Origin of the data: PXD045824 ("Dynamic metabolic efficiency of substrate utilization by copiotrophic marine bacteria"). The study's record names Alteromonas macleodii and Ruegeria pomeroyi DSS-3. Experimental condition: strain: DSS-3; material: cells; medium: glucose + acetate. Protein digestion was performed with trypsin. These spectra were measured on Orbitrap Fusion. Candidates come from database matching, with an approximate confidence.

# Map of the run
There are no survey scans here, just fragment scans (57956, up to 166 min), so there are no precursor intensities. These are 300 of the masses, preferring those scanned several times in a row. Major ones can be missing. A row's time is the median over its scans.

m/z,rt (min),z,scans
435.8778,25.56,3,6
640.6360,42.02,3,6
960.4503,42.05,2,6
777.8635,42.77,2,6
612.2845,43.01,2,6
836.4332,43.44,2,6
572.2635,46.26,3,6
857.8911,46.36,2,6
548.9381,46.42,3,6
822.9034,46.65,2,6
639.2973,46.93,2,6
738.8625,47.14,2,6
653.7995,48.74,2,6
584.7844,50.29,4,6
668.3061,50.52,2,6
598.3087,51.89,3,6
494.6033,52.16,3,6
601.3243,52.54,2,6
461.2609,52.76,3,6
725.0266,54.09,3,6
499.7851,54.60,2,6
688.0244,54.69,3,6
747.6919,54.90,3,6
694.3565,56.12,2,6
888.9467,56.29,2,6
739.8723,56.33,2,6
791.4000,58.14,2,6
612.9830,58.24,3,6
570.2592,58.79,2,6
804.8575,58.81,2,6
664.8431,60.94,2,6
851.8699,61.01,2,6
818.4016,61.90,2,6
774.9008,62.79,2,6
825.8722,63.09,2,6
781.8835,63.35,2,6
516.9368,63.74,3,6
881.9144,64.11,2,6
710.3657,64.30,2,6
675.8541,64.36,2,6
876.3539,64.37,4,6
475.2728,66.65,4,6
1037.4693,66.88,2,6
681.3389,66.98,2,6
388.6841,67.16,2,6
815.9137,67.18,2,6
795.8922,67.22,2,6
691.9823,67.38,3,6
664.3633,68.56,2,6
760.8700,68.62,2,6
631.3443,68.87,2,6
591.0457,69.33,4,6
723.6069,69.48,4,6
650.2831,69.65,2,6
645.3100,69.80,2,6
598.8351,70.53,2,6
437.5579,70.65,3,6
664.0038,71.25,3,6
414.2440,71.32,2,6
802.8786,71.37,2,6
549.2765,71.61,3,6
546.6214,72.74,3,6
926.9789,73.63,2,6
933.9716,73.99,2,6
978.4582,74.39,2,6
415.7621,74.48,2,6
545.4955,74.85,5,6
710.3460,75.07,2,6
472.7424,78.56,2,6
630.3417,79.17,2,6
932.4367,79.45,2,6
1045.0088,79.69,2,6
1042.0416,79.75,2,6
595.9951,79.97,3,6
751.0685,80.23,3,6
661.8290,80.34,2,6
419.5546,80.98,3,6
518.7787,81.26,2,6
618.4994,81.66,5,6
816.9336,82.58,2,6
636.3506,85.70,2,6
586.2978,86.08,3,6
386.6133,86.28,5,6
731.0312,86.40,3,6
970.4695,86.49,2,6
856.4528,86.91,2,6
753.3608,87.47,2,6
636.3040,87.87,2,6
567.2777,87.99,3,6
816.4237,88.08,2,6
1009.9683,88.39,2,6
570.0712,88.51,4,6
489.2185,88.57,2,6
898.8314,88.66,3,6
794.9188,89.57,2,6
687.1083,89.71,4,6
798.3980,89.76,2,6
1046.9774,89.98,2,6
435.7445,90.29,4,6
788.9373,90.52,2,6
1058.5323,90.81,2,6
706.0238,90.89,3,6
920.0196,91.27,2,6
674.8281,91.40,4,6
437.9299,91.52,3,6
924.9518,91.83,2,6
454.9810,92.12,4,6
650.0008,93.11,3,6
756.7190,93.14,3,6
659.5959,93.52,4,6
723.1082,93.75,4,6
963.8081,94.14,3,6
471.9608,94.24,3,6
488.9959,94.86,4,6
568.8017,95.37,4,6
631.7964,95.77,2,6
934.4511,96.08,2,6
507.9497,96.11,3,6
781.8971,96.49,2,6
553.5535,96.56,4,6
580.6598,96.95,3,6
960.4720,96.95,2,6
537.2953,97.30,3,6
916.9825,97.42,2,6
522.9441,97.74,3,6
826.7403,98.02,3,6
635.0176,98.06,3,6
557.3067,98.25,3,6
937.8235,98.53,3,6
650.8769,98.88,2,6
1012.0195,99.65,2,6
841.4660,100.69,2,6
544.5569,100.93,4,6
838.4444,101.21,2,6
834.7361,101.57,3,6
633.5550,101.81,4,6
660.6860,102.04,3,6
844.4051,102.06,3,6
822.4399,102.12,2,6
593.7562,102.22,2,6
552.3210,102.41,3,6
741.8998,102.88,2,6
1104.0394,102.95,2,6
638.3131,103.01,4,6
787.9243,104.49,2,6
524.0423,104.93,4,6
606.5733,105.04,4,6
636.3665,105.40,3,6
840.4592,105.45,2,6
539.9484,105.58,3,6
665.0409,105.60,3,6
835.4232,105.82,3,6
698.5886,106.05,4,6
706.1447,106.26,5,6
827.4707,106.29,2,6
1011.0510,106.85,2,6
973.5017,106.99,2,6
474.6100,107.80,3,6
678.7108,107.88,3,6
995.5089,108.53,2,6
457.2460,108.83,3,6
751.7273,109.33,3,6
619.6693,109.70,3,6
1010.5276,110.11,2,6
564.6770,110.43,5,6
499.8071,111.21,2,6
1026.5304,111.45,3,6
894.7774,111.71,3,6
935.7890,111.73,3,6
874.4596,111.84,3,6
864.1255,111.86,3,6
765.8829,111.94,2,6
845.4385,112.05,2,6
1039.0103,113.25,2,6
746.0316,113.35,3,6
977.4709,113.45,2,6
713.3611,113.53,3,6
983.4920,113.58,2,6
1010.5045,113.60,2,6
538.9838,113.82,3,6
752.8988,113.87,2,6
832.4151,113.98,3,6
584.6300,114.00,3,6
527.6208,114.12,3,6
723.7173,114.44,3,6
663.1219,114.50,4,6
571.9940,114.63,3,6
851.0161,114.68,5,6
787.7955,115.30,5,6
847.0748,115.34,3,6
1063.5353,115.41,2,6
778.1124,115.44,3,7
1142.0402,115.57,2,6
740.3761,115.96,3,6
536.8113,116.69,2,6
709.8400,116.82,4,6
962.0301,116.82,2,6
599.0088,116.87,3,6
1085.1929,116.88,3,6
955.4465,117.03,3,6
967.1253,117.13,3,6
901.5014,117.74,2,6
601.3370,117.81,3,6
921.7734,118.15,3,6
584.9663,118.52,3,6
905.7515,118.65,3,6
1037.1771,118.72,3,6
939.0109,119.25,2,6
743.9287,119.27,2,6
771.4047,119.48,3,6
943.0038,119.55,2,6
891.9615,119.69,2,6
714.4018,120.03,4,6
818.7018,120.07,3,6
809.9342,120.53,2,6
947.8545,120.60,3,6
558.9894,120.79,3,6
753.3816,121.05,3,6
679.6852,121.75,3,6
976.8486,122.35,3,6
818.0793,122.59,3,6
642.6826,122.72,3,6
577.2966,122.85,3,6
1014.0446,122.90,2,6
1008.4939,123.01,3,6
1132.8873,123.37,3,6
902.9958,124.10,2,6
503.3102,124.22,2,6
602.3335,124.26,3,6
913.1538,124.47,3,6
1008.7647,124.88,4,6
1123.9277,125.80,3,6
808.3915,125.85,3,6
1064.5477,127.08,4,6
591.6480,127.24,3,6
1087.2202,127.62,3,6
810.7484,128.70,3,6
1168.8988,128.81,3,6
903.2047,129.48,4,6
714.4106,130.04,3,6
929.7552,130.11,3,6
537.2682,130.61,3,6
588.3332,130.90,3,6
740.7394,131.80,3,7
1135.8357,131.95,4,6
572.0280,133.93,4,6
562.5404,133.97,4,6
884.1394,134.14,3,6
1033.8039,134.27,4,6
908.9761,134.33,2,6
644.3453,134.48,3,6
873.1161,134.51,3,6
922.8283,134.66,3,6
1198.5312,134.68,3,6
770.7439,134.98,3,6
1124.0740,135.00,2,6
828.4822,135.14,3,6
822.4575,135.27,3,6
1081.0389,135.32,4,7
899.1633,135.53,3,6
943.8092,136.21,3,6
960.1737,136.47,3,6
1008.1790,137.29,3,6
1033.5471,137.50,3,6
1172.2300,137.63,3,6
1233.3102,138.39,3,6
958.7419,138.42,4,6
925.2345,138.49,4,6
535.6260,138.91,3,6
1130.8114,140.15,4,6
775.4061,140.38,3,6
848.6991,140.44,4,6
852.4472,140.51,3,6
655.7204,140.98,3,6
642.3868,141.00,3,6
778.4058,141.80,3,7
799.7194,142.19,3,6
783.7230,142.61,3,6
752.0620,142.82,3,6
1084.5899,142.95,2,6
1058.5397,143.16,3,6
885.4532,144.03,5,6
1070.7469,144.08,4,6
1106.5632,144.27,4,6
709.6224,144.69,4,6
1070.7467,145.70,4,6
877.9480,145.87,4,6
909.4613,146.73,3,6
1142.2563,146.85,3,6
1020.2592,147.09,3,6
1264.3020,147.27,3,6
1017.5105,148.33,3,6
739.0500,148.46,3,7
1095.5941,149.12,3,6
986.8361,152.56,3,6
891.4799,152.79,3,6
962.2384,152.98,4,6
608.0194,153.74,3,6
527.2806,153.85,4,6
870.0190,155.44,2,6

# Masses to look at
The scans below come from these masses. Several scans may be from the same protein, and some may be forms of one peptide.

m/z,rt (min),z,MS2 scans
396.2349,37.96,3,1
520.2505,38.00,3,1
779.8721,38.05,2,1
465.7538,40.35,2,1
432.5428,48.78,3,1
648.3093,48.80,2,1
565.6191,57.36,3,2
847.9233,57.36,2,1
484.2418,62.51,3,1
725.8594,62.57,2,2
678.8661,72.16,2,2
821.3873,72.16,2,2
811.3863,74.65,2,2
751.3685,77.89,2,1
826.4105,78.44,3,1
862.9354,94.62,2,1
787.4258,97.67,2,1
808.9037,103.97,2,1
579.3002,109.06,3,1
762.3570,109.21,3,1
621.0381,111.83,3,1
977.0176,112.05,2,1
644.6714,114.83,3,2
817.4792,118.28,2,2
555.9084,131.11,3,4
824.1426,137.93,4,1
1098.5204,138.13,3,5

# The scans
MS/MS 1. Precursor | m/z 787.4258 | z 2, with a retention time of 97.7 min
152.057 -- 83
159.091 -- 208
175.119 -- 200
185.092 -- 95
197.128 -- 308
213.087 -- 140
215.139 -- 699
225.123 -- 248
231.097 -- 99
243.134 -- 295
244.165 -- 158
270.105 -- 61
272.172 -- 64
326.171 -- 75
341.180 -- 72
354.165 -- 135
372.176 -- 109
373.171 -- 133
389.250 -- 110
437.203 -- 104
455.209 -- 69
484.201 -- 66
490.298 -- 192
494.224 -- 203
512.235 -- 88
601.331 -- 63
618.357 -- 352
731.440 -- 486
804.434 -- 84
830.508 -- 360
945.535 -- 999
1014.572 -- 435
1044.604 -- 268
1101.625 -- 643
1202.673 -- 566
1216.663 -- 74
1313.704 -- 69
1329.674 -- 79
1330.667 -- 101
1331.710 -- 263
Match: ELETGVDVIQTTLR
Probability correct: 0.99
Source protein: Peptidase, M23/M37 family (SPO2230, Q5LR99)
What each peak is:
* 945.54 = y8
* 215.14 = a2
* 1101.63 = y10
* 1202.67 = y11
* 731.44 = y6
* 830.51 = y7
* 618.36 = y5
* 243.13 = b2
* 1044.60 = y9
* 1331.71 = y12
* 225.12 = b2-H2O
* 175.12 = y1
* 490.30 = y4
* 213.09 = internal ET-H2O
* 354.17 = b3-H2O
* 373.17 = internal TGVD
* 389.25 = y3
* 372.18 = b3
* 231.10 = internal ET
* 512.24 = b5-H2O
* 1313.70 = y12-H2O
* 455.21 = b4-H2O
* 601.33 = y5-NH3

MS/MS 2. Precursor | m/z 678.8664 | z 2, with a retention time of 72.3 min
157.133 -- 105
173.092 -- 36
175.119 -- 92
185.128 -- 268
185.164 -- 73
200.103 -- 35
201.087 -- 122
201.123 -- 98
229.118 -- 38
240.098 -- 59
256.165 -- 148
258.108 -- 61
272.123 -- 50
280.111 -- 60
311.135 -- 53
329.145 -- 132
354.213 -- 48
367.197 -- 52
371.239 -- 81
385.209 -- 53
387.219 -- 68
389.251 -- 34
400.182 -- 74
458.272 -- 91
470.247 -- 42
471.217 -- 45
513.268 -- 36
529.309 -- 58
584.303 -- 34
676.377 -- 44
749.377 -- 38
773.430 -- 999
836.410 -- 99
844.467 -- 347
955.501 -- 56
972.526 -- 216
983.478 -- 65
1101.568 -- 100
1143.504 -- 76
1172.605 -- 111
Match: LAAEQAPFASPVR
Probability correct: 0.65
Competing matches: IAAEQAPFASPVR 0.35
Leucine and isoleucine cannot be told apart here.
Source protein: Peptidase, M23/M37 family (SPO2230, Q5LR99)
What each peak is under the best match:
* 773.43 = y7
* 844.47 = y8
* 185.13 = b2
* 972.53 = y9
* 256.17 = b3
* 329.15 = internal AEQ
* 201.09 = internal AE
* 1172.61 = y11
* 157.13 = a2
* 1101.57 = y10
* 175.12 = y1
* 458.27 = y4
* 371.24 = y3
* 400.18 = internal AAEQ
* 387.22 = y7^2
* 258.11 = internal EQ
* 240.10 = internal EQ-H2O
* 529.31 = y5
* 955.50 = y9-NH3
* 385.21 = b4
* 311.14 = internal AEQ-H2O
* 367.20 = b4-H2O
* 272.12 = internal AAE
* 354.21 = y3-NH3
* 676.38 = y6
* 173.09 = internal AE-CO
* 513.27 = b5
* 200.10 = internal QA
* 584.30 = b6

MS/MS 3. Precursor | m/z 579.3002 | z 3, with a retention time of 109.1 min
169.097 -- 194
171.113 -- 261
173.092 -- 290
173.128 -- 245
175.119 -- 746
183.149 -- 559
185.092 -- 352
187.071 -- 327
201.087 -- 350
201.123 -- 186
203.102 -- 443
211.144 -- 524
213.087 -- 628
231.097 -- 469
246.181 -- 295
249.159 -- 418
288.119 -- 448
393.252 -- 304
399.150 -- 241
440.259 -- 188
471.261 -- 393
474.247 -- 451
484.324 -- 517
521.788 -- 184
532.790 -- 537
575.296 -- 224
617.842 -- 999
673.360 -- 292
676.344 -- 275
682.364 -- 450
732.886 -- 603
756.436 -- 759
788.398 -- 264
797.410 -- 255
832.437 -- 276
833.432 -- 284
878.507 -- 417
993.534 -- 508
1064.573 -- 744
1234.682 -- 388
Match: AAETEGLADTLRDFVK
Probability correct: 0.99
Source protein: Benzoate-coenzyme A ligase (badA-1, Q5LM67)
What each peak is:
* 617.84 = y11^2
* 1064.57 = y9
* 732.89 = y13^2
* 532.79 = y9^2
* 993.53 = y8
* 682.36 = y12^2
* 288.12 = internal TEG
* 878.51 = y7
* 1234.68 = y11
* 393.25 = y3
* 246.18 = y2
* 673.36 = y12-H2O^2
* 788.40 = y14-H2O^2
* 797.41 = y14^2

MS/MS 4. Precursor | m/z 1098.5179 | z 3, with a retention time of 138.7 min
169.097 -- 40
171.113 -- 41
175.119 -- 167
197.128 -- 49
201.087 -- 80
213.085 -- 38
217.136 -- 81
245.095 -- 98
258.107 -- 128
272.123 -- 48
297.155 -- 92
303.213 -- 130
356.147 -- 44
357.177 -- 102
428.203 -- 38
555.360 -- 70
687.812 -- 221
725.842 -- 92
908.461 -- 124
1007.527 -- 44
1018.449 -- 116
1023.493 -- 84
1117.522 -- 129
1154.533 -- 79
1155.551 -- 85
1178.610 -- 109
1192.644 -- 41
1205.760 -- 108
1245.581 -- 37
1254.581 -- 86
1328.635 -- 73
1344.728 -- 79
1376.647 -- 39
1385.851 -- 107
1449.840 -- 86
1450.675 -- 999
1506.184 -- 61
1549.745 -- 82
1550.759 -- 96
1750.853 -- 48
Match: MLDEKGDSAAVQEVAAEVPAQMDFMAAALER
Probability correct: 0.90
Source protein: Peptidase, M23/M37 family (SPO2230, Q5LR99)
What each peak is:
* 1450.68 = y13
* 687.81 = b13^2
* 175.12 = y1
* 1117.52 = b11
* 258.11 = internal QE
* 908.46 = y8
* 1018.45 = b10
* 357.18 = internal VQE
* 1550.76 = y14 M+1
* 297.16 = internal PAQ
* 725.84 = y13^2
* 1023.49 = y9
* 1549.75 = y14
* 217.14 = a2
* 201.09 = internal AE
* 1154.53 = y10
* 197.13 = internal VP
* 272.12 = internal AAE
* 171.11 = internal AV
* 169.10 = internal PA
* 1245.58 = b12

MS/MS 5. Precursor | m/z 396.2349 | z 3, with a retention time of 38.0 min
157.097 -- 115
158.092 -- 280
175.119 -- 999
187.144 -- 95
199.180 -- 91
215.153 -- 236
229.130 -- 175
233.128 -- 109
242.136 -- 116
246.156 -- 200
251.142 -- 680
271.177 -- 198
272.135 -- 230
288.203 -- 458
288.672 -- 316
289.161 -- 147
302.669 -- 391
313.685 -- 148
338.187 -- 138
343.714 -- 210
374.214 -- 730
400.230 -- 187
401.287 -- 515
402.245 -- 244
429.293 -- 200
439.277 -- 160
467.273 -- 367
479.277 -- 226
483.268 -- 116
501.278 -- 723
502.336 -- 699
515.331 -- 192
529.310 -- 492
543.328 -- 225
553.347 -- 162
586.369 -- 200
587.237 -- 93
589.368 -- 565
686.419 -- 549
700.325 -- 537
Match: TKRDPSTLIR
Probability correct: 0.99
Source protein: DNA-binding protein, putative (SPO2068, Q5LRQ7)
What each peak is:
* 175.12 = y1
* 501.28 = b4
* 502.34 = y4
* 251.14 = b4^2
* 589.37 = y5
* 686.42 = y6
* 401.29 = y3
* 288.20 = y2
* 158.09 = y1-NH3
* 272.14 = internal RD
* 479.28 = y8^2
* 543.33 = y9^2
* 343.71 = y6^2
* 271.18 = y2-NH3
* 400.23 = internal KRD
* 483.27 = b4-H2O
* 242.14 = b4-H2O^2

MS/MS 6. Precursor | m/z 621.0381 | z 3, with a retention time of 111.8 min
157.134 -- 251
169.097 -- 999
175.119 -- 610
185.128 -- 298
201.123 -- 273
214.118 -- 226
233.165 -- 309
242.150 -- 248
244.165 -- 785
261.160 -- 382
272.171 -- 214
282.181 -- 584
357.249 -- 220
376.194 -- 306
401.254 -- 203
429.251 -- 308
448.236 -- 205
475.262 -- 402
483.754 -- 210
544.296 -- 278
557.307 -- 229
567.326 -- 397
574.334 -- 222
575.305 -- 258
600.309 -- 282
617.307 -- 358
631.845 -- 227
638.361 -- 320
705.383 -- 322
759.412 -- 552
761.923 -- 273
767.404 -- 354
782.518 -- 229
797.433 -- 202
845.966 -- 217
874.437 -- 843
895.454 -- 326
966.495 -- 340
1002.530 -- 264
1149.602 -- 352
Match: ARLPEAEQALQLALLPK
Probability correct: 0.90
Source protein: Peptide chain release factor 1 (prfA, Q5LQM7)
What each peak is:
* 244.17 = y2
* 567.33 = b5
* 767.40 = b7
* 966.50 = b9
* 895.45 = b8
* 638.36 = b6
* 782.52 = y7
* 357.25 = y3
* 483.75 = b9^2
* 448.24 = b8^2
Likely interfering peptide: GIPALFIFKDGQVVSNR, charge 3, m/z 621.02; its peaks: y1 175.12, y3 376.19, y4 475.26, y5 574.33, y7 759.41, y8 874.44, y9 1002.53, y10 1149.60

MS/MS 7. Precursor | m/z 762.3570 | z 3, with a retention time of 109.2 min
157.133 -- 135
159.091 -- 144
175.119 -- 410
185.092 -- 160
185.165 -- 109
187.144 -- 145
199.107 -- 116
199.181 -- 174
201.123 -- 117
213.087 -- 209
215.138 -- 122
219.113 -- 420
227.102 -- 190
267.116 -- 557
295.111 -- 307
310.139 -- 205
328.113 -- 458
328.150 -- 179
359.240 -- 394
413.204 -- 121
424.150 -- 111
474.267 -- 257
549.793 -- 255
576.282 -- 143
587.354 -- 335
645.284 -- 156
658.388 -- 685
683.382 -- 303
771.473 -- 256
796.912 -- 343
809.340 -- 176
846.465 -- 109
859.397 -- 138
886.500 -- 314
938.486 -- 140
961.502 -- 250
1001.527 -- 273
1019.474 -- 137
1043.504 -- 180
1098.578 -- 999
Match: YMEPETYATTPDDIALDAIR
Probability correct: 0.99
Source protein: Methyltransferase (SPO2750, Q5LPU9)
What each peak is:
* 1098.58 = y10
* 658.39 = y6
* 267.12 = a2
* 328.11 = internal PDD
* 175.12 = y1
* 359.24 = y3
* 587.35 = y5
* 886.50 = y8
* 295.11 = b2
* 1001.53 = y9
* 474.27 = y4
* 771.47 = y7
* 549.79 = y10^2
* 213.09 = internal PD
* 310.14 = internal PET-H2O
* 227.10 = internal EP
* 328.15 = internal PET
* 185.09 = internal PD-CO
* 199.11 = internal TP
* 424.15 = b3

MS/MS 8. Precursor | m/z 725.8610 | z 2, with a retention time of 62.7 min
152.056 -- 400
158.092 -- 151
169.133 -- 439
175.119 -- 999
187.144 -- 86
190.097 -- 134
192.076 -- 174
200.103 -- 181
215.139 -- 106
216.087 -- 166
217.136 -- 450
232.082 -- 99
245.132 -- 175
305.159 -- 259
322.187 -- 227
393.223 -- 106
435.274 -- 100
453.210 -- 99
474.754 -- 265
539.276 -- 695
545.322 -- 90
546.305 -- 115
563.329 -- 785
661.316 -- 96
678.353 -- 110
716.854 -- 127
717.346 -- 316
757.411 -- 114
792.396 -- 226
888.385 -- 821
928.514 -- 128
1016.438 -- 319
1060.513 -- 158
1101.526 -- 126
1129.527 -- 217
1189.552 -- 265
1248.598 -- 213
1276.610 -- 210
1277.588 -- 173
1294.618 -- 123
Match: LMEERNDQIFR
Probability correct: 0.99
Source protein: Peptidase, M23/M37 family (SPO2230, Q5LR99)
What each peak is:
* 175.12 = y1
* 888.39 = b7
* 563.33 = y4
* 539.28 = y8^2
* 217.14 = a2
* 1016.44 = b8
* 717.35 = prec-NH3^2
* 1189.55 = y9-NH3
* 474.75 = y7^2
* 305.16 = y2-NH3
* 322.19 = y2
* 792.40 = y6
* 1129.53 = b9
* 1248.60 = a10
* 1276.61 = b10
* 245.13 = b2
* 1060.51 = y8-NH3
* 158.09 = y1-NH3
* 716.85 = prec-H2O^2
* 546.31 = y4-NH3
* 678.35 = y5
* 435.27 = y3
* 545.32 = y4-H2O

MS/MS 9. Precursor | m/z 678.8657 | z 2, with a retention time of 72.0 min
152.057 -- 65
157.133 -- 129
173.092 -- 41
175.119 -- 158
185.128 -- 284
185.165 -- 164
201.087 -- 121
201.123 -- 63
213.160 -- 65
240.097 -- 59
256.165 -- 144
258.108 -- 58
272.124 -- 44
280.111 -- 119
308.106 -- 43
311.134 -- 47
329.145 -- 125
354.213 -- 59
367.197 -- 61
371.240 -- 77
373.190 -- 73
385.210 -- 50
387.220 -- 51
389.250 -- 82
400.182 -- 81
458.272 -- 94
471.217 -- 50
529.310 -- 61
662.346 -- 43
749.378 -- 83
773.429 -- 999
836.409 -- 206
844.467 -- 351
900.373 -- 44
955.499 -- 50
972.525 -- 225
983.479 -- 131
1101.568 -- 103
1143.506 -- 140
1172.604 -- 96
Match: LAAEQAPFASPVR
Probability correct: 0.65
Competing matches: IAAEQAPFASPVR 0.35
Leucine and isoleucine cannot be told apart here.
Source protein: Peptidase, M23/M37 family (SPO2230, Q5LR99)
What each peak is under the best match:
* 773.43 = y7
* 844.47 = y8
* 185.13 = b2
* 972.53 = y9
* 175.12 = y1
* 256.17 = b3
* 157.13 = a2
* 329.15 = internal AEQ
* 201.09 = internal AE
* 1101.57 = y10
* 1172.60 = y11
* 458.27 = y4
* 400.18 = internal AAEQ
* 371.24 = y3
* 529.31 = y5
* 367.20 = b4-H2O
* 354.21 = y3-NH3
* 240.10 = internal EQ-H2O
* 258.11 = internal EQ
* 387.22 = y7^2
* 955.50 = y9-NH3
* 385.21 = b4
* 311.13 = internal AEQ-H2O
* 272.12 = internal AAE
* 173.09 = internal AE-CO

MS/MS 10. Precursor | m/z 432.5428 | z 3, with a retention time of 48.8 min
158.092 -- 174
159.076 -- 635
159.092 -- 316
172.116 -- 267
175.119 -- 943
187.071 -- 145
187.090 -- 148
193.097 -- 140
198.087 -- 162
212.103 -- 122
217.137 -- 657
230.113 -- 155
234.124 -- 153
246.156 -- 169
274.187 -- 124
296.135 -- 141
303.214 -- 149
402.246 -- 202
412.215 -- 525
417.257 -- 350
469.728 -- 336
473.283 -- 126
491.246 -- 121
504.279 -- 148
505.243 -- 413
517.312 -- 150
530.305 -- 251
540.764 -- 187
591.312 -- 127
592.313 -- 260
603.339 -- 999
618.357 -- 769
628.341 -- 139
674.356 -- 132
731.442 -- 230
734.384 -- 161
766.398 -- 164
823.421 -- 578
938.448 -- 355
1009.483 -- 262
Match: GASAADGYWNKR
Probability correct: 0.99
Source protein: Benzoate-coenzyme A ligase (badA-1, Q5LM67)
What each peak is:
* 603.34 = y4
* 175.12 = y1
* 823.42 = y6
* 412.22 = y6^2
* 505.24 = y8^2
* 938.45 = y7
* 417.26 = y3
* 469.73 = y7^2
* 159.09 = imm W
* 1009.48 = y8
* 540.76 = y9^2
* 158.09 = y1-NH3
* 766.40 = y5
* 198.09 = b3-H2O
* 230.11 = internal ASA
* 303.21 = y2
* 187.07 = internal AD
* 212.10 = internal ASA-H2O
Likely interfering peptide: GTHITLGSGAQVR, charge 3, m/z 432.91; its peaks: b2 159.08, y2 274.19, b3 296.14, y3 402.25, y4 473.28, y5 530.31, y7 674.36

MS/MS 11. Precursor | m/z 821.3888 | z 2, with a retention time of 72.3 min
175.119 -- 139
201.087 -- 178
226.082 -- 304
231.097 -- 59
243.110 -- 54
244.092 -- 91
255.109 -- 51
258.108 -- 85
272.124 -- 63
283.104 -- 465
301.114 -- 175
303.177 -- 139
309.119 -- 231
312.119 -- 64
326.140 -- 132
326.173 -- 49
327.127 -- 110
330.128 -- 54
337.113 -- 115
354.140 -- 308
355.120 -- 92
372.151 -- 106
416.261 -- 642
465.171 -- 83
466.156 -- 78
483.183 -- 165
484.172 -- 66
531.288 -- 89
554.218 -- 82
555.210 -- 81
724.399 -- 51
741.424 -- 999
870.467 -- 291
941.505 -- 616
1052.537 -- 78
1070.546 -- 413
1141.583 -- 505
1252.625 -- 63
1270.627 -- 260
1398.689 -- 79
Match: ENGAEAEAEPLDLGAR
Probability correct: 0.99
Source protein: DNA-binding protein, putative (SPO2068, Q5LRQ7)
What each peak is:
* 741.42 = y7
* 416.26 = y4
* 941.51 = y9
* 1141.58 = y11
* 283.10 = b3-H2O
* 1070.55 = y10
* 354.14 = b4-H2O
* 226.08 = b2-H2O
* 870.47 = y8
* 1270.63 = y12
* 201.09 = internal AE
* 301.11 = b3
* 483.18 = b5-H2O
* 303.18 = y3
* 175.12 = y1
* 372.15 = b4
* 355.12 = b4-NH3
* 244.09 = b2
* 531.29 = y5
* 258.11 = internal GAE
* 554.22 = b6-H2O
* 555.21 = b6-NH3
* 1398.69 = y14
* 1052.54 = y10-H2O
* 484.17 = b5-NH3
* 312.12 = internal EAE-H2O
* 272.12 = internal AEA
* 1252.63 = y12-H2O
* 243.11 = internal NGA
* 330.13 = internal EAE
* 724.40 = y7-NH3
* 326.17 = internal PLD

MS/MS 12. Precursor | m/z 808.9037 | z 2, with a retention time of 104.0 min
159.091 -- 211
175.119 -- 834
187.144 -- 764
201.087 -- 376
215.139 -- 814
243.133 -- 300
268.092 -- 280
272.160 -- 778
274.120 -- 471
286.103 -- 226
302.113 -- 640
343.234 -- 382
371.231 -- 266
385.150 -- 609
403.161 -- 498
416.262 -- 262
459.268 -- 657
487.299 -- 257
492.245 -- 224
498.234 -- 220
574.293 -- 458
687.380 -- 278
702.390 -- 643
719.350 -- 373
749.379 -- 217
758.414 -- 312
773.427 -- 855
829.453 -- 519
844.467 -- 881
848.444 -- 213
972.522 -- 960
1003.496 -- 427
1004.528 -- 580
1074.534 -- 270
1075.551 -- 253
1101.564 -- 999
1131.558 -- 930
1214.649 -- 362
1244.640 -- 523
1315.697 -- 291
Match: DWTLEQAASQAGLAR
Probability correct: 0.99
Source protein: DNA-binding protein, putative (SPO2068, Q5LRQ7)
What each peak is:
* 1101.56 = y11
* 972.52 = y10
* 844.47 = y9
* 773.43 = y8
* 175.12 = y1
* 215.14 = internal TL
* 187.14 = internal TL-CO
* 702.39 = y7
* 302.11 = b2
* 385.15 = b3-H2O
* 403.16 = b3
* 274.12 = a2
* 1214.65 = y12
* 243.13 = internal LE
* 1315.70 = y13
* 416.26 = y4
* 487.30 = y5
* 498.23 = b4-H2O
* 159.09 = imm W

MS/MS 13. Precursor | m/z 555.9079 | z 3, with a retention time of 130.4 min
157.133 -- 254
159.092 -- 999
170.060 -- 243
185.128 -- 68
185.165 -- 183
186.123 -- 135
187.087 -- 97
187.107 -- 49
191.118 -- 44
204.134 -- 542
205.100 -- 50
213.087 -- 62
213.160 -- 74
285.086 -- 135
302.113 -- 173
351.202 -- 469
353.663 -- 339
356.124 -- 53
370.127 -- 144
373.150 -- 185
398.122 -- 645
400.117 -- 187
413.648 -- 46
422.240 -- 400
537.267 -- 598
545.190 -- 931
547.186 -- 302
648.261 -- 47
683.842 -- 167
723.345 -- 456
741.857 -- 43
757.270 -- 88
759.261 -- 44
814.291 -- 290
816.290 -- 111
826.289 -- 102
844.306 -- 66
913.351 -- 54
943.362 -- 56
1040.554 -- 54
Match: not identified

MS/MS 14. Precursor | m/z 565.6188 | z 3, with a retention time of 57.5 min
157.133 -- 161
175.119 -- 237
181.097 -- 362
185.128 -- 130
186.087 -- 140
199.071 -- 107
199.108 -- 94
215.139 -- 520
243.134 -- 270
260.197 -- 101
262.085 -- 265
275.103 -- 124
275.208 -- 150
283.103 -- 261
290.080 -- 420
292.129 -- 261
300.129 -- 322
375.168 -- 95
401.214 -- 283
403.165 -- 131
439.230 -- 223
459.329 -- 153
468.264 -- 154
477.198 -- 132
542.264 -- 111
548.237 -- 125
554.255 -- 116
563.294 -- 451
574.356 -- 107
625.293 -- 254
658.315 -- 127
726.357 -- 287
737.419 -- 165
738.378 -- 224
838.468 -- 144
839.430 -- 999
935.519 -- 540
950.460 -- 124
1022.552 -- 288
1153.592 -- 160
Match: IENGQMSPTYDALKK
Probability correct: 0.99
Source protein: DNA-binding protein, putative (SPO2068, Q5LRQ7)
What each peak is:
* 935.52 = y8
* 215.14 = a2
* 300.13 = internal NGQ
* 1022.55 = y9
* 243.13 = b2
* 737.42 = y6
* 1153.59 = y10
* 468.26 = y8^2
* 459.33 = y4
* 275.21 = y2
* 838.47 = y7
* 477.20 = internal PTYD
* 548.24 = internal PTYDA
* 574.36 = y5

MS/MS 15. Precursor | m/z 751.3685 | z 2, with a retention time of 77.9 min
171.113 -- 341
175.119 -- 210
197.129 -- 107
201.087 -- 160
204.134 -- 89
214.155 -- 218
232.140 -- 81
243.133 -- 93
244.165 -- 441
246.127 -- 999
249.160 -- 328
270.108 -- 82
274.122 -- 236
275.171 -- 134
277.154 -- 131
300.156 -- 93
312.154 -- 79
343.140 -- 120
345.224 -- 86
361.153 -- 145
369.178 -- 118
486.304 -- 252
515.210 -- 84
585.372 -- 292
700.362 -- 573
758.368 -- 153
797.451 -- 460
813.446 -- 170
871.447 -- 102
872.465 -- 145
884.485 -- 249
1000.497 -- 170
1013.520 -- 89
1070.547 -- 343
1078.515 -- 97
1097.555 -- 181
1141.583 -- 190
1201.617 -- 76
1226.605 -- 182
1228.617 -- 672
Match: C(+57.02)ISAGEALPEEIGR
Probability correct: 0.99
Source protein: Benzoate-coenzyme A ligase (badA-1, Q5LM67)
What each peak is:
* 246.13 = a2
* 1228.62 = y12
* 700.36 = y6
* 1070.55 = y10
* 171.11 = internal IG
* 884.49 = y8
* 274.12 = b2
* 175.12 = y1
* 1141.58 = y11
* 813.45 = y7
* 201.09 = internal EA
* 361.15 = b3
* 343.14 = b3-H2O
* 243.13 = internal EI
* 300.16 = internal EIG
* 1013.52 = y9
* 345.22 = y3
* 232.14 = y2

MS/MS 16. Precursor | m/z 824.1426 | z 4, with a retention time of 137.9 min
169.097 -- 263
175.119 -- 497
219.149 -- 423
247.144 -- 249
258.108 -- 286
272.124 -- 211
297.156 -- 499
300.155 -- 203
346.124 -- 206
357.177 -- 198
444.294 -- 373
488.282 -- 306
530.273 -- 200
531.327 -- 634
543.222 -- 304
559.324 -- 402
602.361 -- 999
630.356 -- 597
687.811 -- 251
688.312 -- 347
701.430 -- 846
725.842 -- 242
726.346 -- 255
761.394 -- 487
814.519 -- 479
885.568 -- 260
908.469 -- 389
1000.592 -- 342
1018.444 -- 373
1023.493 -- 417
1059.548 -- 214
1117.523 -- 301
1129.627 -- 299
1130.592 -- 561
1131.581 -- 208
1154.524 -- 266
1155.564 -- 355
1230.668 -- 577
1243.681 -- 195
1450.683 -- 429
Same neutral mass as scan 4, at another charge. The peaks in common include that scan's b11, b13^2, y1, y8, y9, y10, y13 and y13^2.
Match: MLDEKGDSAAVQEVAAEVPAQMDFMAAALER
Probability correct: 0.90
Source protein: Peptidase, M23/M37 family (SPO2230, Q5LR99)
What each peak is:
* 630.36 = y6
* 297.16 = internal PAQ
* 175.12 = y1
* 761.39 = y7
* 1450.68 = y13
* 1023.49 = y9
* 559.32 = y5
* 908.47 = y8
* 1018.44 = b10
* 688.31 = b13^2 M+1
* 488.28 = y4
* 543.22 = internal PAQMD
* 1117.52 = b11
* 1154.52 = y10
* 726.35 = y13^2 M+1
* 687.81 = b13^2
* 725.84 = y13^2
* 272.12 = internal AAE
* 300.16 = internal EVA
* 357.18 = internal VQE

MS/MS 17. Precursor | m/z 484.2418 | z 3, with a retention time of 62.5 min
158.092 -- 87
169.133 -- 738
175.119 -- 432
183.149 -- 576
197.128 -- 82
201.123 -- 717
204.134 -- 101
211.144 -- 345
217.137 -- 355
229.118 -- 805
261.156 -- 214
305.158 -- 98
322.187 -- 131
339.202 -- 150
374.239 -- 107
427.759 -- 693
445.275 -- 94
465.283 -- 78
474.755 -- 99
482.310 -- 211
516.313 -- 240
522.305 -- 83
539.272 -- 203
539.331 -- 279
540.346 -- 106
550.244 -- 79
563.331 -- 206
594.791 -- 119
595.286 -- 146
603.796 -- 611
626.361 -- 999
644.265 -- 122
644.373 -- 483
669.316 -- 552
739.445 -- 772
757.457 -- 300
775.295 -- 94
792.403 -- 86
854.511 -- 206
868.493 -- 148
Same neutral mass as scan 8, in a different charge state and at about the same time. Shared peaks include that scan's y1, y2, y4, y6, y7^2 and y8^2.
Match: LMEERNDQIFR
Probability correct: 0.99
Source protein: Peptidase, M23/M37 family (SPO2230, Q5LR99)
What each peak is:
* 603.80 = y9^2
* 669.32 = y10^2
* 175.12 = y1
* 217.14 = a2
* 563.33 = y4
* 539.27 = y8^2
* 595.29 = y9-NH3^2
* 322.19 = y2
* 594.79 = y9-H2O^2
* 474.76 = y7^2
* 305.16 = y2-NH3
* 158.09 = y1-NH3
* 792.40 = y6
Likely interfering peptide: IPIQAAIGGK, charge 2, m/z 484.30; its peaks: y2 204.13, b2 211.14, y3 261.16, y4 374.24, y5 445.28, y6 516.31, y7 644.37, y8 757.46, y9 854.51

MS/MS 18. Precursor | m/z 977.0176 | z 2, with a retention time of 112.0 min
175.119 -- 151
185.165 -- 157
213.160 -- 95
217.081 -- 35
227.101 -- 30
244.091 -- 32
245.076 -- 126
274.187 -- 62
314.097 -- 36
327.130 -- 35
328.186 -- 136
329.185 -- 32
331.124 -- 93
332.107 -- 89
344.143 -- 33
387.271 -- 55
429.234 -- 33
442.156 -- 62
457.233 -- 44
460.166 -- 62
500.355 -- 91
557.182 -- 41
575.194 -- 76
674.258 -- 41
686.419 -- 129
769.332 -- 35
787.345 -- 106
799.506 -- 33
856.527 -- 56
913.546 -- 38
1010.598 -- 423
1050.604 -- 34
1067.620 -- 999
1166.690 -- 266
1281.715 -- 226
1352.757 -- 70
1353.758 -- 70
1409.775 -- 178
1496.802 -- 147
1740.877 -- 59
Match: LVDESGADVGPGGLGELLVR
Probability correct: 0.99
Source protein: Benzoate-coenzyme A ligase (badA-1, Q5LM67)
What each peak is:
* 1067.62 = y11
* 1010.60 = y10
* 1166.69 = y12
* 1281.72 = y13
* 1409.78 = y15
* 185.17 = a2
* 175.12 = y1
* 1496.80 = y16
* 328.19 = b3
* 686.42 = y6
* 245.08 = internal DE
* 787.35 = b8
* 213.16 = b2
* 331.12 = internal SGAD
* 500.36 = y4
* 332.11 = internal DES
* 1353.76 = y14 M+1
* 1352.76 = y14
* 274.19 = y2
* 1740.88 = y18
* 856.53 = y8
* 387.27 = y3
* 457.23 = b4
* 913.55 = y9
* 314.10 = internal DES-H2O
* 769.33 = b8-H2O
* 217.08 = internal ES
* 1050.60 = y11-NH3
* 344.14 = internal VDE
* 429.23 = a4
* 799.51 = y7
* 244.09 = internal GAD

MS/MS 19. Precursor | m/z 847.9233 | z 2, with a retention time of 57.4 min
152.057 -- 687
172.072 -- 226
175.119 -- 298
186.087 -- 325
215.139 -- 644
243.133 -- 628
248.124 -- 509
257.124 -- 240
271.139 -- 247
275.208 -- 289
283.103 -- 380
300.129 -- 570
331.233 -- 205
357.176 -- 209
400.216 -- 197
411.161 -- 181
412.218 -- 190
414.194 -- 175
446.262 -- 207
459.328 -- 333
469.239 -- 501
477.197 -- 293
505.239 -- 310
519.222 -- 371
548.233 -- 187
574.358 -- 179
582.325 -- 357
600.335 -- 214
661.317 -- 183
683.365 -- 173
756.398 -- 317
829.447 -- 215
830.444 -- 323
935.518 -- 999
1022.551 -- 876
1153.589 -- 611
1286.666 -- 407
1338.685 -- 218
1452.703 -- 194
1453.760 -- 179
Same neutral mass as scan 14, at another charge and at about the same time. Recurring here: that scan's b2, y2, y4, y5, y8, y9 and y10.
Match: IENGQMSPTYDALKK
Probability correct: 0.99
Source protein: DNA-binding protein, putative (SPO2068, Q5LRQ7)
What each peak is:
* 935.52 = y8
* 1022.55 = y9
* 215.14 = a2
* 243.13 = b2
* 1153.59 = y10
* 300.13 = internal NGQ
* 459.33 = y4
* 477.20 = internal PTYD
* 275.21 = y2
* 357.18 = b3
* 1452.70 = y13
* 548.23 = internal PTYDA
* 661.32 = internal PTYDAL
* 574.36 = y5
* 414.19 = b4

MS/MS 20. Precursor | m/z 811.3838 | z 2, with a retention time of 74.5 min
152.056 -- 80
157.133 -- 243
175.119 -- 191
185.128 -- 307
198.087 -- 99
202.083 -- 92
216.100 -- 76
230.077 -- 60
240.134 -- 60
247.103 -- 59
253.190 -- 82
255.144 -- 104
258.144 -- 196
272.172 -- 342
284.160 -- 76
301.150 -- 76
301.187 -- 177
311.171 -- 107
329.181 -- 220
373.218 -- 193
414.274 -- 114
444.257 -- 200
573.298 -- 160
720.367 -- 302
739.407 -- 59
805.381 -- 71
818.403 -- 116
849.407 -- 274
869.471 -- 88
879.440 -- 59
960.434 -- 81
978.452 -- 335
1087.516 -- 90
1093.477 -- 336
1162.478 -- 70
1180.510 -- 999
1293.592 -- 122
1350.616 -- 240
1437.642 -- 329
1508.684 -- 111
Match: IASGLSDEEFEATPR
Probability correct: 0.90
Source protein: Methyltransferase (SPO2750, Q5LPU9)
What each peak is:
* 1180.51 = y10
* 272.17 = y2
* 1093.48 = y9
* 978.45 = y8
* 1437.64 = y13
* 185.13 = b2
* 720.37 = y6
* 849.41 = y7
* 157.13 = a2
* 1350.62 = b13
* 329.18 = b4
* 444.26 = y4
* 258.14 = internal SGL
* 373.22 = y3
* 175.12 = y1
* 301.19 = a4
* 573.30 = y5
* 1293.59 = y11
* 1508.68 = y14
* 311.17 = b4-H2O
* 255.14 = y2-NH3
* 198.09 = internal ASG-H2O
* 960.43 = y8-H2O
* 216.10 = internal ASG
* 240.13 = internal SGL-H2O

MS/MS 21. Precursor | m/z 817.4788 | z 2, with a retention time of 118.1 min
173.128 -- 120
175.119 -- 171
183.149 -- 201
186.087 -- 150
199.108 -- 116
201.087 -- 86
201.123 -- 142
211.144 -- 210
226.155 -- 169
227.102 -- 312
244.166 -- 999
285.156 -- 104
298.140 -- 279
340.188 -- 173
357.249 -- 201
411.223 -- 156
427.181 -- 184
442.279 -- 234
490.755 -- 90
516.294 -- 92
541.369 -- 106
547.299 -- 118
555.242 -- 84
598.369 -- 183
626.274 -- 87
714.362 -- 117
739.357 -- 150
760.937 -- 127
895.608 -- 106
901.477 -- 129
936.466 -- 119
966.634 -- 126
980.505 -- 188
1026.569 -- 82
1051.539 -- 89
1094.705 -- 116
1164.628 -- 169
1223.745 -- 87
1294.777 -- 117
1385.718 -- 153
Against scan 6, the neutral mass is about 227.15 Da lighter. The peaks in common include that scan's y2 and y3. Moved by the same mass: that scan's b9 to 739.36 (b7 here).
Match: LPEAEQALQLALLPK
Probability correct: 0.99
Source protein: Peptide chain release factor 1 (prfA, Q5LQM7)
What each peak is:
* 244.17 = y2
* 227.10 = internal PE
* 298.14 = internal PEA
* 211.14 = b2
* 357.25 = y3
* 183.15 = a2
* 980.51 = b9
* 427.18 = internal PEAE
* 340.19 = b3
* 1164.63 = b11
* 226.16 = y2-H2O
* 411.22 = b4
* 739.36 = b7
* 760.94 = y14^2
* 966.63 = y9
* 1294.78 = y12
* 199.11 = internal PE-CO
* 541.37 = y5
* 1223.75 = y11
* 626.27 = internal PEAEQA
* 201.09 = internal EA
* 555.24 = internal PEAEQ

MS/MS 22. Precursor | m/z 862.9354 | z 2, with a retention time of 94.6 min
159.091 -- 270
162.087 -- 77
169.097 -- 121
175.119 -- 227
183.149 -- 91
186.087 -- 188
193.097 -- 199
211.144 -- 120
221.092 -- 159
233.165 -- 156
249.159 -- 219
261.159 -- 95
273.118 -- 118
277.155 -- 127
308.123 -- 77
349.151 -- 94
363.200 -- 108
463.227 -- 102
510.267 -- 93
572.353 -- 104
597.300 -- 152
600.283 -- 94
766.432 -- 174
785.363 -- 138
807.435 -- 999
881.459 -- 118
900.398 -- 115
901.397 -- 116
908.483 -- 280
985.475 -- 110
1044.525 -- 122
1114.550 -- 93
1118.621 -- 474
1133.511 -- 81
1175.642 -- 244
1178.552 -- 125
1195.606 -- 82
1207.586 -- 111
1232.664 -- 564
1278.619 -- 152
Match: GYSGQGGPLTPLSFSTR
Probability correct: 0.99
Source protein: Peptidase, M23/M37 family (SPO2230, Q5LR99)
What each peak is:
* 807.44 = y7
* 1232.66 = y12
* 1118.62 = y10
* 908.48 = y8
* 1175.64 = y11
* 175.12 = y1
* 193.10 = a2
* 186.09 = internal GQ
* 221.09 = b2
* 597.30 = y5
* 211.14 = internal PL
* 273.12 = internal SGQ
* 901.40 = b10-NH3
* 363.20 = y3
* 510.27 = y4
* 183.15 = internal PL-CO
* 308.12 = b3
Likely interfering peptide: LEAYHAQTAPLIAYYDGHGVLQR, charge 3, m/z 862.77; its peaks: y5 572.35, y7 766.43, y8 881.46, b9 985.48, y9 1044.53, b11 1195.61, y10 1207.59, y11 1278.62

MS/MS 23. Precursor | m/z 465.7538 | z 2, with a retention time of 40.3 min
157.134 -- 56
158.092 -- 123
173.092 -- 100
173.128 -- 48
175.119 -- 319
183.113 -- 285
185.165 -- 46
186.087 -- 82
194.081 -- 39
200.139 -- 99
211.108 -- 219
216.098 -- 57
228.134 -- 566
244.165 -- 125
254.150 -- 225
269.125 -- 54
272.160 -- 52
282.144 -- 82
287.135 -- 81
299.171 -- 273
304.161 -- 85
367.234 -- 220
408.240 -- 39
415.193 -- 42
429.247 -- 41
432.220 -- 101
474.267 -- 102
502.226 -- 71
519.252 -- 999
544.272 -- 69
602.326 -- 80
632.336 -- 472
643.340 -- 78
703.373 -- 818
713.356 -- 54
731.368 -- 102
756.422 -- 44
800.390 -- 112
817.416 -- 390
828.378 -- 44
Match: LNALSQER
Probability correct: 0.99
Source protein: Peptidase, M23/M37 family (SPO2230, Q5LR99)
What each peak is:
* 519.25 = y4
* 703.37 = y6
* 228.13 = b2
* 632.34 = y5
* 817.42 = y7
* 175.12 = y1
* 299.17 = b3
* 254.15 = internal ALS-H2O
* 211.11 = b2-NH3
* 158.09 = y1-NH3
* 800.39 = y7-NH3
* 432.22 = y3
* 200.14 = a2
* 304.16 = y2
* 282.14 = b3-NH3
* 186.09 = internal NA
* 287.14 = y2-NH3
* 502.23 = y4-NH3
* 216.10 = internal SQ
* 272.16 = internal ALS
* 415.19 = y3-NH3
Likely interfering peptide: TALVDGQPK, charge 2, m/z 464.76; its peaks: b2 173.09, y2 244.17, y4 429.25, y5 544.27, y6 643.34, y7 756.42

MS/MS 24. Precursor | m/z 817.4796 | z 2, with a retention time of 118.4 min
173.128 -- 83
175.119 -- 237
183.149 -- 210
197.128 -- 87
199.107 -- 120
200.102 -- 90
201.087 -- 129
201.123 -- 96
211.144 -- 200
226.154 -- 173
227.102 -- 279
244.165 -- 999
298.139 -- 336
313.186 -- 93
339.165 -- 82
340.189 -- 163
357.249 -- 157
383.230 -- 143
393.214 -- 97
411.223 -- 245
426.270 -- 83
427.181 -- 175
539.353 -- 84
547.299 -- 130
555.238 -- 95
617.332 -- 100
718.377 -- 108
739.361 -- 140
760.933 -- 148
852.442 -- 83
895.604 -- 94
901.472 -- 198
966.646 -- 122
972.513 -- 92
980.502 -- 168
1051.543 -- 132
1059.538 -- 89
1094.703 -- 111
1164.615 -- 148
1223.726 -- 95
Same precursor as scan 21 and at about the same time. Shared peaks include scan 21's b7, b9, b11, y2, y3, y9, y11 and y14^2.
Match: LPEAEQALQLALLPK
Probability correct: 0.99
Source protein: Peptide chain release factor 1 (prfA, Q5LQM7)
What each peak is:
* 244.17 = y2
* 298.14 = internal PEA
* 227.10 = internal PE
* 411.22 = b4
* 183.15 = a2
* 211.14 = b2
* 427.18 = internal PEAE
* 226.15 = y2-H2O
* 980.50 = b9
* 340.19 = b3
* 357.25 = y3
* 1164.62 = b11
* 760.93 = y14^2
* 383.23 = a4
* 739.36 = b7
* 201.09 = internal EA
* 966.65 = y9
* 199.11 = internal PE-CO
* 1094.70 = y10
* 393.21 = b4-H2O
* 555.24 = internal PEAEQ
* 1223.73 = y11
* 895.60 = y8
* 313.19 = internal QAL
* 200.10 = internal QA
* 426.27 = internal ALQL
* 852.44 = b8

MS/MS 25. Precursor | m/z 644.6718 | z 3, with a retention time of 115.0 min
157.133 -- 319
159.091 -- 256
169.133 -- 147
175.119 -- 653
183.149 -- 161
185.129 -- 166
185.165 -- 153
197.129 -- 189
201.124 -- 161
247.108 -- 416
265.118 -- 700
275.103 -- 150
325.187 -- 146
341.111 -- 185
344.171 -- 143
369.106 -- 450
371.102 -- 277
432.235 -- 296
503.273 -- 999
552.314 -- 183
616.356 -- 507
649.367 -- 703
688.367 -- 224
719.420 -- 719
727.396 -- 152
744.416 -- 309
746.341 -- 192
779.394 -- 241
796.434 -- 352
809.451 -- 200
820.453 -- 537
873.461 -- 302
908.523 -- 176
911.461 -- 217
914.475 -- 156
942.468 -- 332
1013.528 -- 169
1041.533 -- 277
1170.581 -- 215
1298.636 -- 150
Match: EYSDLRPVVEQIAAWR
Probability correct: 0.99
Source protein: Peptide chain release factor 1 (prfA, Q5LQM7)
What each peak is:
* 503.27 = y4
* 719.42 = y12^2
* 265.12 = a2
* 175.12 = y1
* 820.45 = y14^2
* 616.36 = y5
* 942.47 = b8-H2O
* 157.13 = internal IA-CO
* 744.42 = y6
* 873.46 = y7
* 432.24 = y3
* 1041.53 = b9-H2O
* 159.09 = imm W
* 1170.58 = b10-H2O
* 746.34 = b6-H2O
* 197.13 = internal PV
* 185.13 = internal IA
* 727.40 = y6-NH3
* 275.10 = b2-H2O
* 1298.64 = b11-H2O
* 169.13 = internal PV-CO
* 344.17 = y2-NH3

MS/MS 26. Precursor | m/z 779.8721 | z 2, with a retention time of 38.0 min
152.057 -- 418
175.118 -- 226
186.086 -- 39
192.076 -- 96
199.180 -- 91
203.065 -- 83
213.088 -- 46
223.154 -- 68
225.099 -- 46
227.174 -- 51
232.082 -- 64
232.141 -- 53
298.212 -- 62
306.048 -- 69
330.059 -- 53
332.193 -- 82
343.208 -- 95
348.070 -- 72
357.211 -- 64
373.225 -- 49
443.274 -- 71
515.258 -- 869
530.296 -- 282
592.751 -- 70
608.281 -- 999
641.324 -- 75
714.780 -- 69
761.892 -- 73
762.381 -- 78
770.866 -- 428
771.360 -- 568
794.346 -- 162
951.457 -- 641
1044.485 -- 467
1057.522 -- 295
Match: VSRGDHIADMGSTGR
Probability correct: 0.90
Source protein: Peptidase, M23/M37 family (SPO2230, Q5LR99)
What each peak is:
* 608.28 = y6
* 515.26 = b5
* 951.46 = b9
* 771.36 = prec-NH3^2
* 1044.49 = y10
* 770.87 = prec-H2O^2
* 175.12 = y1
* 794.35 = y8
* 343.21 = b3
* 232.14 = y2

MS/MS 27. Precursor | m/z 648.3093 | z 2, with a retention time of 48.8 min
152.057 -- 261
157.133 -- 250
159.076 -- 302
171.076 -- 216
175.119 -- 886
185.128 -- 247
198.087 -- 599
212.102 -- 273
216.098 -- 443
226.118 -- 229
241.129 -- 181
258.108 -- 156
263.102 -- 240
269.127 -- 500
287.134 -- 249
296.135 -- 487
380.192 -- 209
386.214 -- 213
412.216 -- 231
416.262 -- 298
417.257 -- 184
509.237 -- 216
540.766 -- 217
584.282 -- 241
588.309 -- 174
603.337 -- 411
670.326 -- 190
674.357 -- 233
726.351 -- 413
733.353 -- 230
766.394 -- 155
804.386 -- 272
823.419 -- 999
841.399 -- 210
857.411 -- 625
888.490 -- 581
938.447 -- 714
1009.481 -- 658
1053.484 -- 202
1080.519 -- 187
The same neutral mass as scan 10, in a different charge state and at about the same time. Recurring here: scan 10's y3, y4, y5, y6, y6^2, y7, y8 and y9^2.
Match: GASAADGYWNKR
Probability correct: 0.99
Source protein: Benzoate-coenzyme A ligase (badA-1, Q5LM67)
What each peak is:
* 823.42 = y6
* 175.12 = y1
* 938.45 = y7
* 1009.48 = y8
* 198.09 = b3-H2O
* 269.13 = b4-H2O
* 216.10 = b3
* 603.34 = y4
* 159.08 = internal AS
* 287.13 = b4
* 584.28 = y10^2
* 412.22 = y6^2
* 540.77 = y9^2
* 1080.52 = y9
* 417.26 = y3
* 258.11 = internal AAD
* 766.39 = y5

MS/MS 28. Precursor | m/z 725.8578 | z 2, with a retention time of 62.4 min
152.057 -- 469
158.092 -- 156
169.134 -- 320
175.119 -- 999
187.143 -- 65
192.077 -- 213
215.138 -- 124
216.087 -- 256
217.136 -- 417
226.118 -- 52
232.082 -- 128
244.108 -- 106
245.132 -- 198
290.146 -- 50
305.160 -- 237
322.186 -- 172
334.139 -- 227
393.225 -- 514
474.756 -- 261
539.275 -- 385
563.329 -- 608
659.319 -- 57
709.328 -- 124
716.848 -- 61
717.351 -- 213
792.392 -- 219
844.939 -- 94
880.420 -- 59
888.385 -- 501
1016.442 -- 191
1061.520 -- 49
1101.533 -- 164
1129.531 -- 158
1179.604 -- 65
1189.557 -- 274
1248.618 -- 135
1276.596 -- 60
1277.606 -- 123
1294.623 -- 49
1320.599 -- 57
Same neutral mass as scan 17, at another charge and at about the same time. Recurring here: that scan's y1, y2, y4, y6, y7^2 and y8^2.
Match: LMEERNDQIFR
Probability correct: 0.99
Source protein: Peptidase, M23/M37 family (SPO2230, Q5LR99)
What each peak is:
* 175.12 = y1
* 563.33 = y4
* 888.39 = b7
* 217.14 = a2
* 539.28 = y8^2
* 1189.56 = y9-NH3
* 474.76 = y7^2
* 305.16 = y2-NH3
* 792.39 = y6
* 717.35 = prec-NH3^2
* 245.13 = b2
* 1016.44 = b8
* 322.19 = y2
* 1101.53 = a9
* 1129.53 = b9
* 158.09 = y1-NH3
* 716.85 = prec-H2O^2
* 1276.60 = b10
* 659.32 = b5
* 1320.60 = y10-NH3

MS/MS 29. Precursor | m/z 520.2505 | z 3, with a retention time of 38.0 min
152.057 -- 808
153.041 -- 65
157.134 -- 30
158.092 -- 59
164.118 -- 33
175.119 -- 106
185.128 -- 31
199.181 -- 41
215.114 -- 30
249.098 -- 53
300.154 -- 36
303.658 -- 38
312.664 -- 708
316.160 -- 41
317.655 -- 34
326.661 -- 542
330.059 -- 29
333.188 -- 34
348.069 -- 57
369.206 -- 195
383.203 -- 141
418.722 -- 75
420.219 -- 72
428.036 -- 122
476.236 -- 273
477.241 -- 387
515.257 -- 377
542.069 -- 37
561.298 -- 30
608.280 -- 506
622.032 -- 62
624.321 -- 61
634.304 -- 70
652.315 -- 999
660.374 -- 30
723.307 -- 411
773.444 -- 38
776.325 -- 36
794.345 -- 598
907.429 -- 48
Same neutral mass as scan 26, in a different charge state and at about the same time. The peaks in common include that scan's b5, y1, y6 and y8.
Match: VSRGDHIADMGSTGR
Probability correct: 0.99
Source protein: Peptidase, M23/M37 family (SPO2230, Q5LR99)
What each peak is:
* 652.32 = b6
* 794.35 = y8
* 326.66 = b6^2
* 608.28 = y6
* 723.31 = y7
* 477.24 = y5
* 515.26 = b5
* 476.24 = b9^2
* 383.20 = b7^2
* 175.12 = y1
* 418.72 = b8^2
* 420.22 = y4
* 634.30 = b6-H2O
* 624.32 = a6
* 158.09 = y1-NH3
* 907.43 = y9
* 316.16 = y3-NH3
* 300.15 = internal IAD
* 333.19 = y3
* 317.66 = b6-H2O^2
* 185.13 = internal IA
* 215.11 = y2-NH3
* 157.13 = internal IA-CO

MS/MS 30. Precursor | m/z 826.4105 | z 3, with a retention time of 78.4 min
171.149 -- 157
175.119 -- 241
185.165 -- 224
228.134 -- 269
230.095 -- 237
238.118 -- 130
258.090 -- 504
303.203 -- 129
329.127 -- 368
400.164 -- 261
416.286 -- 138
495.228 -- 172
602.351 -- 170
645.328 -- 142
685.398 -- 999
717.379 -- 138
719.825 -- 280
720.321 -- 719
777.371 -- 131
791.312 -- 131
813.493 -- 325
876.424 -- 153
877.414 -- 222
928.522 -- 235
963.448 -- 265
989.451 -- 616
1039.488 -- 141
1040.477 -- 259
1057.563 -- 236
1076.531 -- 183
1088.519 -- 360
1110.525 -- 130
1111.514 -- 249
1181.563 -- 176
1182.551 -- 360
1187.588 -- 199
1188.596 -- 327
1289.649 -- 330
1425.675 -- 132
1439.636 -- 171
Match: VVFRDC(+57.02)PDVVTMEDKPSQVVR with an M+1 precursor
Probability correct: 0.90
Source protein: Phosphate acyltransferase (plsX, Q5LQJ6)
What each peak is:
* 685.40 = y6
* 989.45 = b8
* 258.09 = internal C(+57.02)P
* 1088.52 = b9
* 1289.65 = y11
* 1188.60 = y10
* 813.49 = y7
* 228.13 = internal QV
* 175.12 = y1
* 230.10 = internal C(+57.02)P-CO
* 1057.56 = y9
* 928.52 = y8
* 1187.59 = b10
* 495.23 = b8^2
* 171.15 = a2
* 645.33 = y11^2
* 777.37 = b6
Likely interfering peptide: VLPC(+57.02)AAYC(+57.02)NGELGVK, charge 2, m/z 825.90; its peaks: y3 303.20, y4 416.29, y6 602.35, y8 876.42, y9 1039.49, y10 1110.53, y11 1181.56

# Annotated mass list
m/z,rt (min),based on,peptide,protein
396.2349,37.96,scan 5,TKRDPSTLIR,"DNA-binding protein, putative (Q5LRQ7)"
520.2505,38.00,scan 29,VSRGDHIADMGSTGR,"Peptidase, M23/M37 family (Q5LR99)"
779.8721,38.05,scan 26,VSRGDHIADMGSTGR,"Peptidase, M23/M37 family (Q5LR99)"
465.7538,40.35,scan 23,LNALSQER,"Peptidase, M23/M37 family (Q5LR99)"
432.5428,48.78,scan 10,GASAADGYWNKR,badA-1
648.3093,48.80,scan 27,GASAADGYWNKR,badA-1
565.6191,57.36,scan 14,IENGQMSPTYDALKK,"DNA-binding protein, putative (Q5LRQ7)"
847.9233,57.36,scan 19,IENGQMSPTYDALKK,"DNA-binding protein, putative (Q5LRQ7)"
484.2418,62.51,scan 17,LMEERNDQIFR,"Peptidase, M23/M37 family (Q5LR99)"
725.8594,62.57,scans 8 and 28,LMEERNDQIFR,"Peptidase, M23/M37 family (Q5LR99)"
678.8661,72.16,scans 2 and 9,LAAEQAPFASPVR (I or L uncertain),"Peptidase, M23/M37 family (Q5LR99)"
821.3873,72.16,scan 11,ENGAEAEAEPLDLGAR,"DNA-binding protein, putative (Q5LRQ7)"
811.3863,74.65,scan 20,IASGLSDEEFEATPR,Methyltransferase (Q5LPU9)
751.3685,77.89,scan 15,C(+57.02)ISAGEALPEEIGR,badA-1
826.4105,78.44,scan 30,VVFRDC(+57.02)PDVVTMEDKPSQVVR with an M+1 precursor,plsX
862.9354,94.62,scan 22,GYSGQGGPLTPLSFSTR,"Peptidase, M23/M37 family (Q5LR99)"
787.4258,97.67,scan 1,ELETGVDVIQTTLR,"Peptidase, M23/M37 family (Q5LR99)"
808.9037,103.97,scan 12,DWTLEQAASQAGLAR,"DNA-binding protein, putative (Q5LRQ7)"
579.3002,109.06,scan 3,AAETEGLADTLRDFVK,badA-1
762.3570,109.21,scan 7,YMEPETYATTPDDIALDAIR,Methyltransferase (Q5LPU9)
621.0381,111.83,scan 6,ARLPEAEQALQLALLPK,prfA
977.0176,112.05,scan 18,LVDESGADVGPGGLGELLVR,badA-1
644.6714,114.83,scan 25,EYSDLRPVVEQIAAWR,prfA
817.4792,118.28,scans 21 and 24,LPEAEQALQLALLPK,prfA
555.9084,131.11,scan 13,unlabelled,-
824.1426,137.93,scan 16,MLDEKGDSAAVQEVAAEVPAQMDFMAAALER,"Peptidase, M23/M37 family (Q5LR99)"
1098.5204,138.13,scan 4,MLDEKGDSAAVQEVAAEVPAQMDFMAAALER,"Peptidase, M23/M37 family (Q5LR99)"

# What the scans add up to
- Scans 1, 2, 4, 8, 9, 16, 17, 22, 23, 26, 28 and 29: 7 peptides of Peptidase, M23/M37 family (SPO2230, Q5LR99). These scans cover residues 141-148, 185-198, 214-244, 272-282, 316-332, 358-370 and 453-467 of its 497 residues.
- Scans 3, 10, 15, 18 and 27: 4 peptides of Benzoate-coenzyme A ligase (badA-1, Q5LM67). These scans cover residues 285-298, 345-376 and 459-474 of its 509 residues.
- Scans 5, 11, 12, 14 and 19: 4 peptides of DNA-binding protein, putative (SPO2068, Q5LRQ7). These scans cover residues 2-11, 15-30, 39-53 and 59-73 of its 207 residues.
- Scans 6, 21, 24 and 25: 3 peptides of Peptide chain release factor 1 (prfA, Q5LQM7). These scans cover residues 36-51 and 82-98 of its 351 residues.
- Scans 7 and 20: 2 peptides of Methyltransferase (SPO2750, Q5LPU9). These scans cover residues 217-231 and 411-430 of its 519 residues.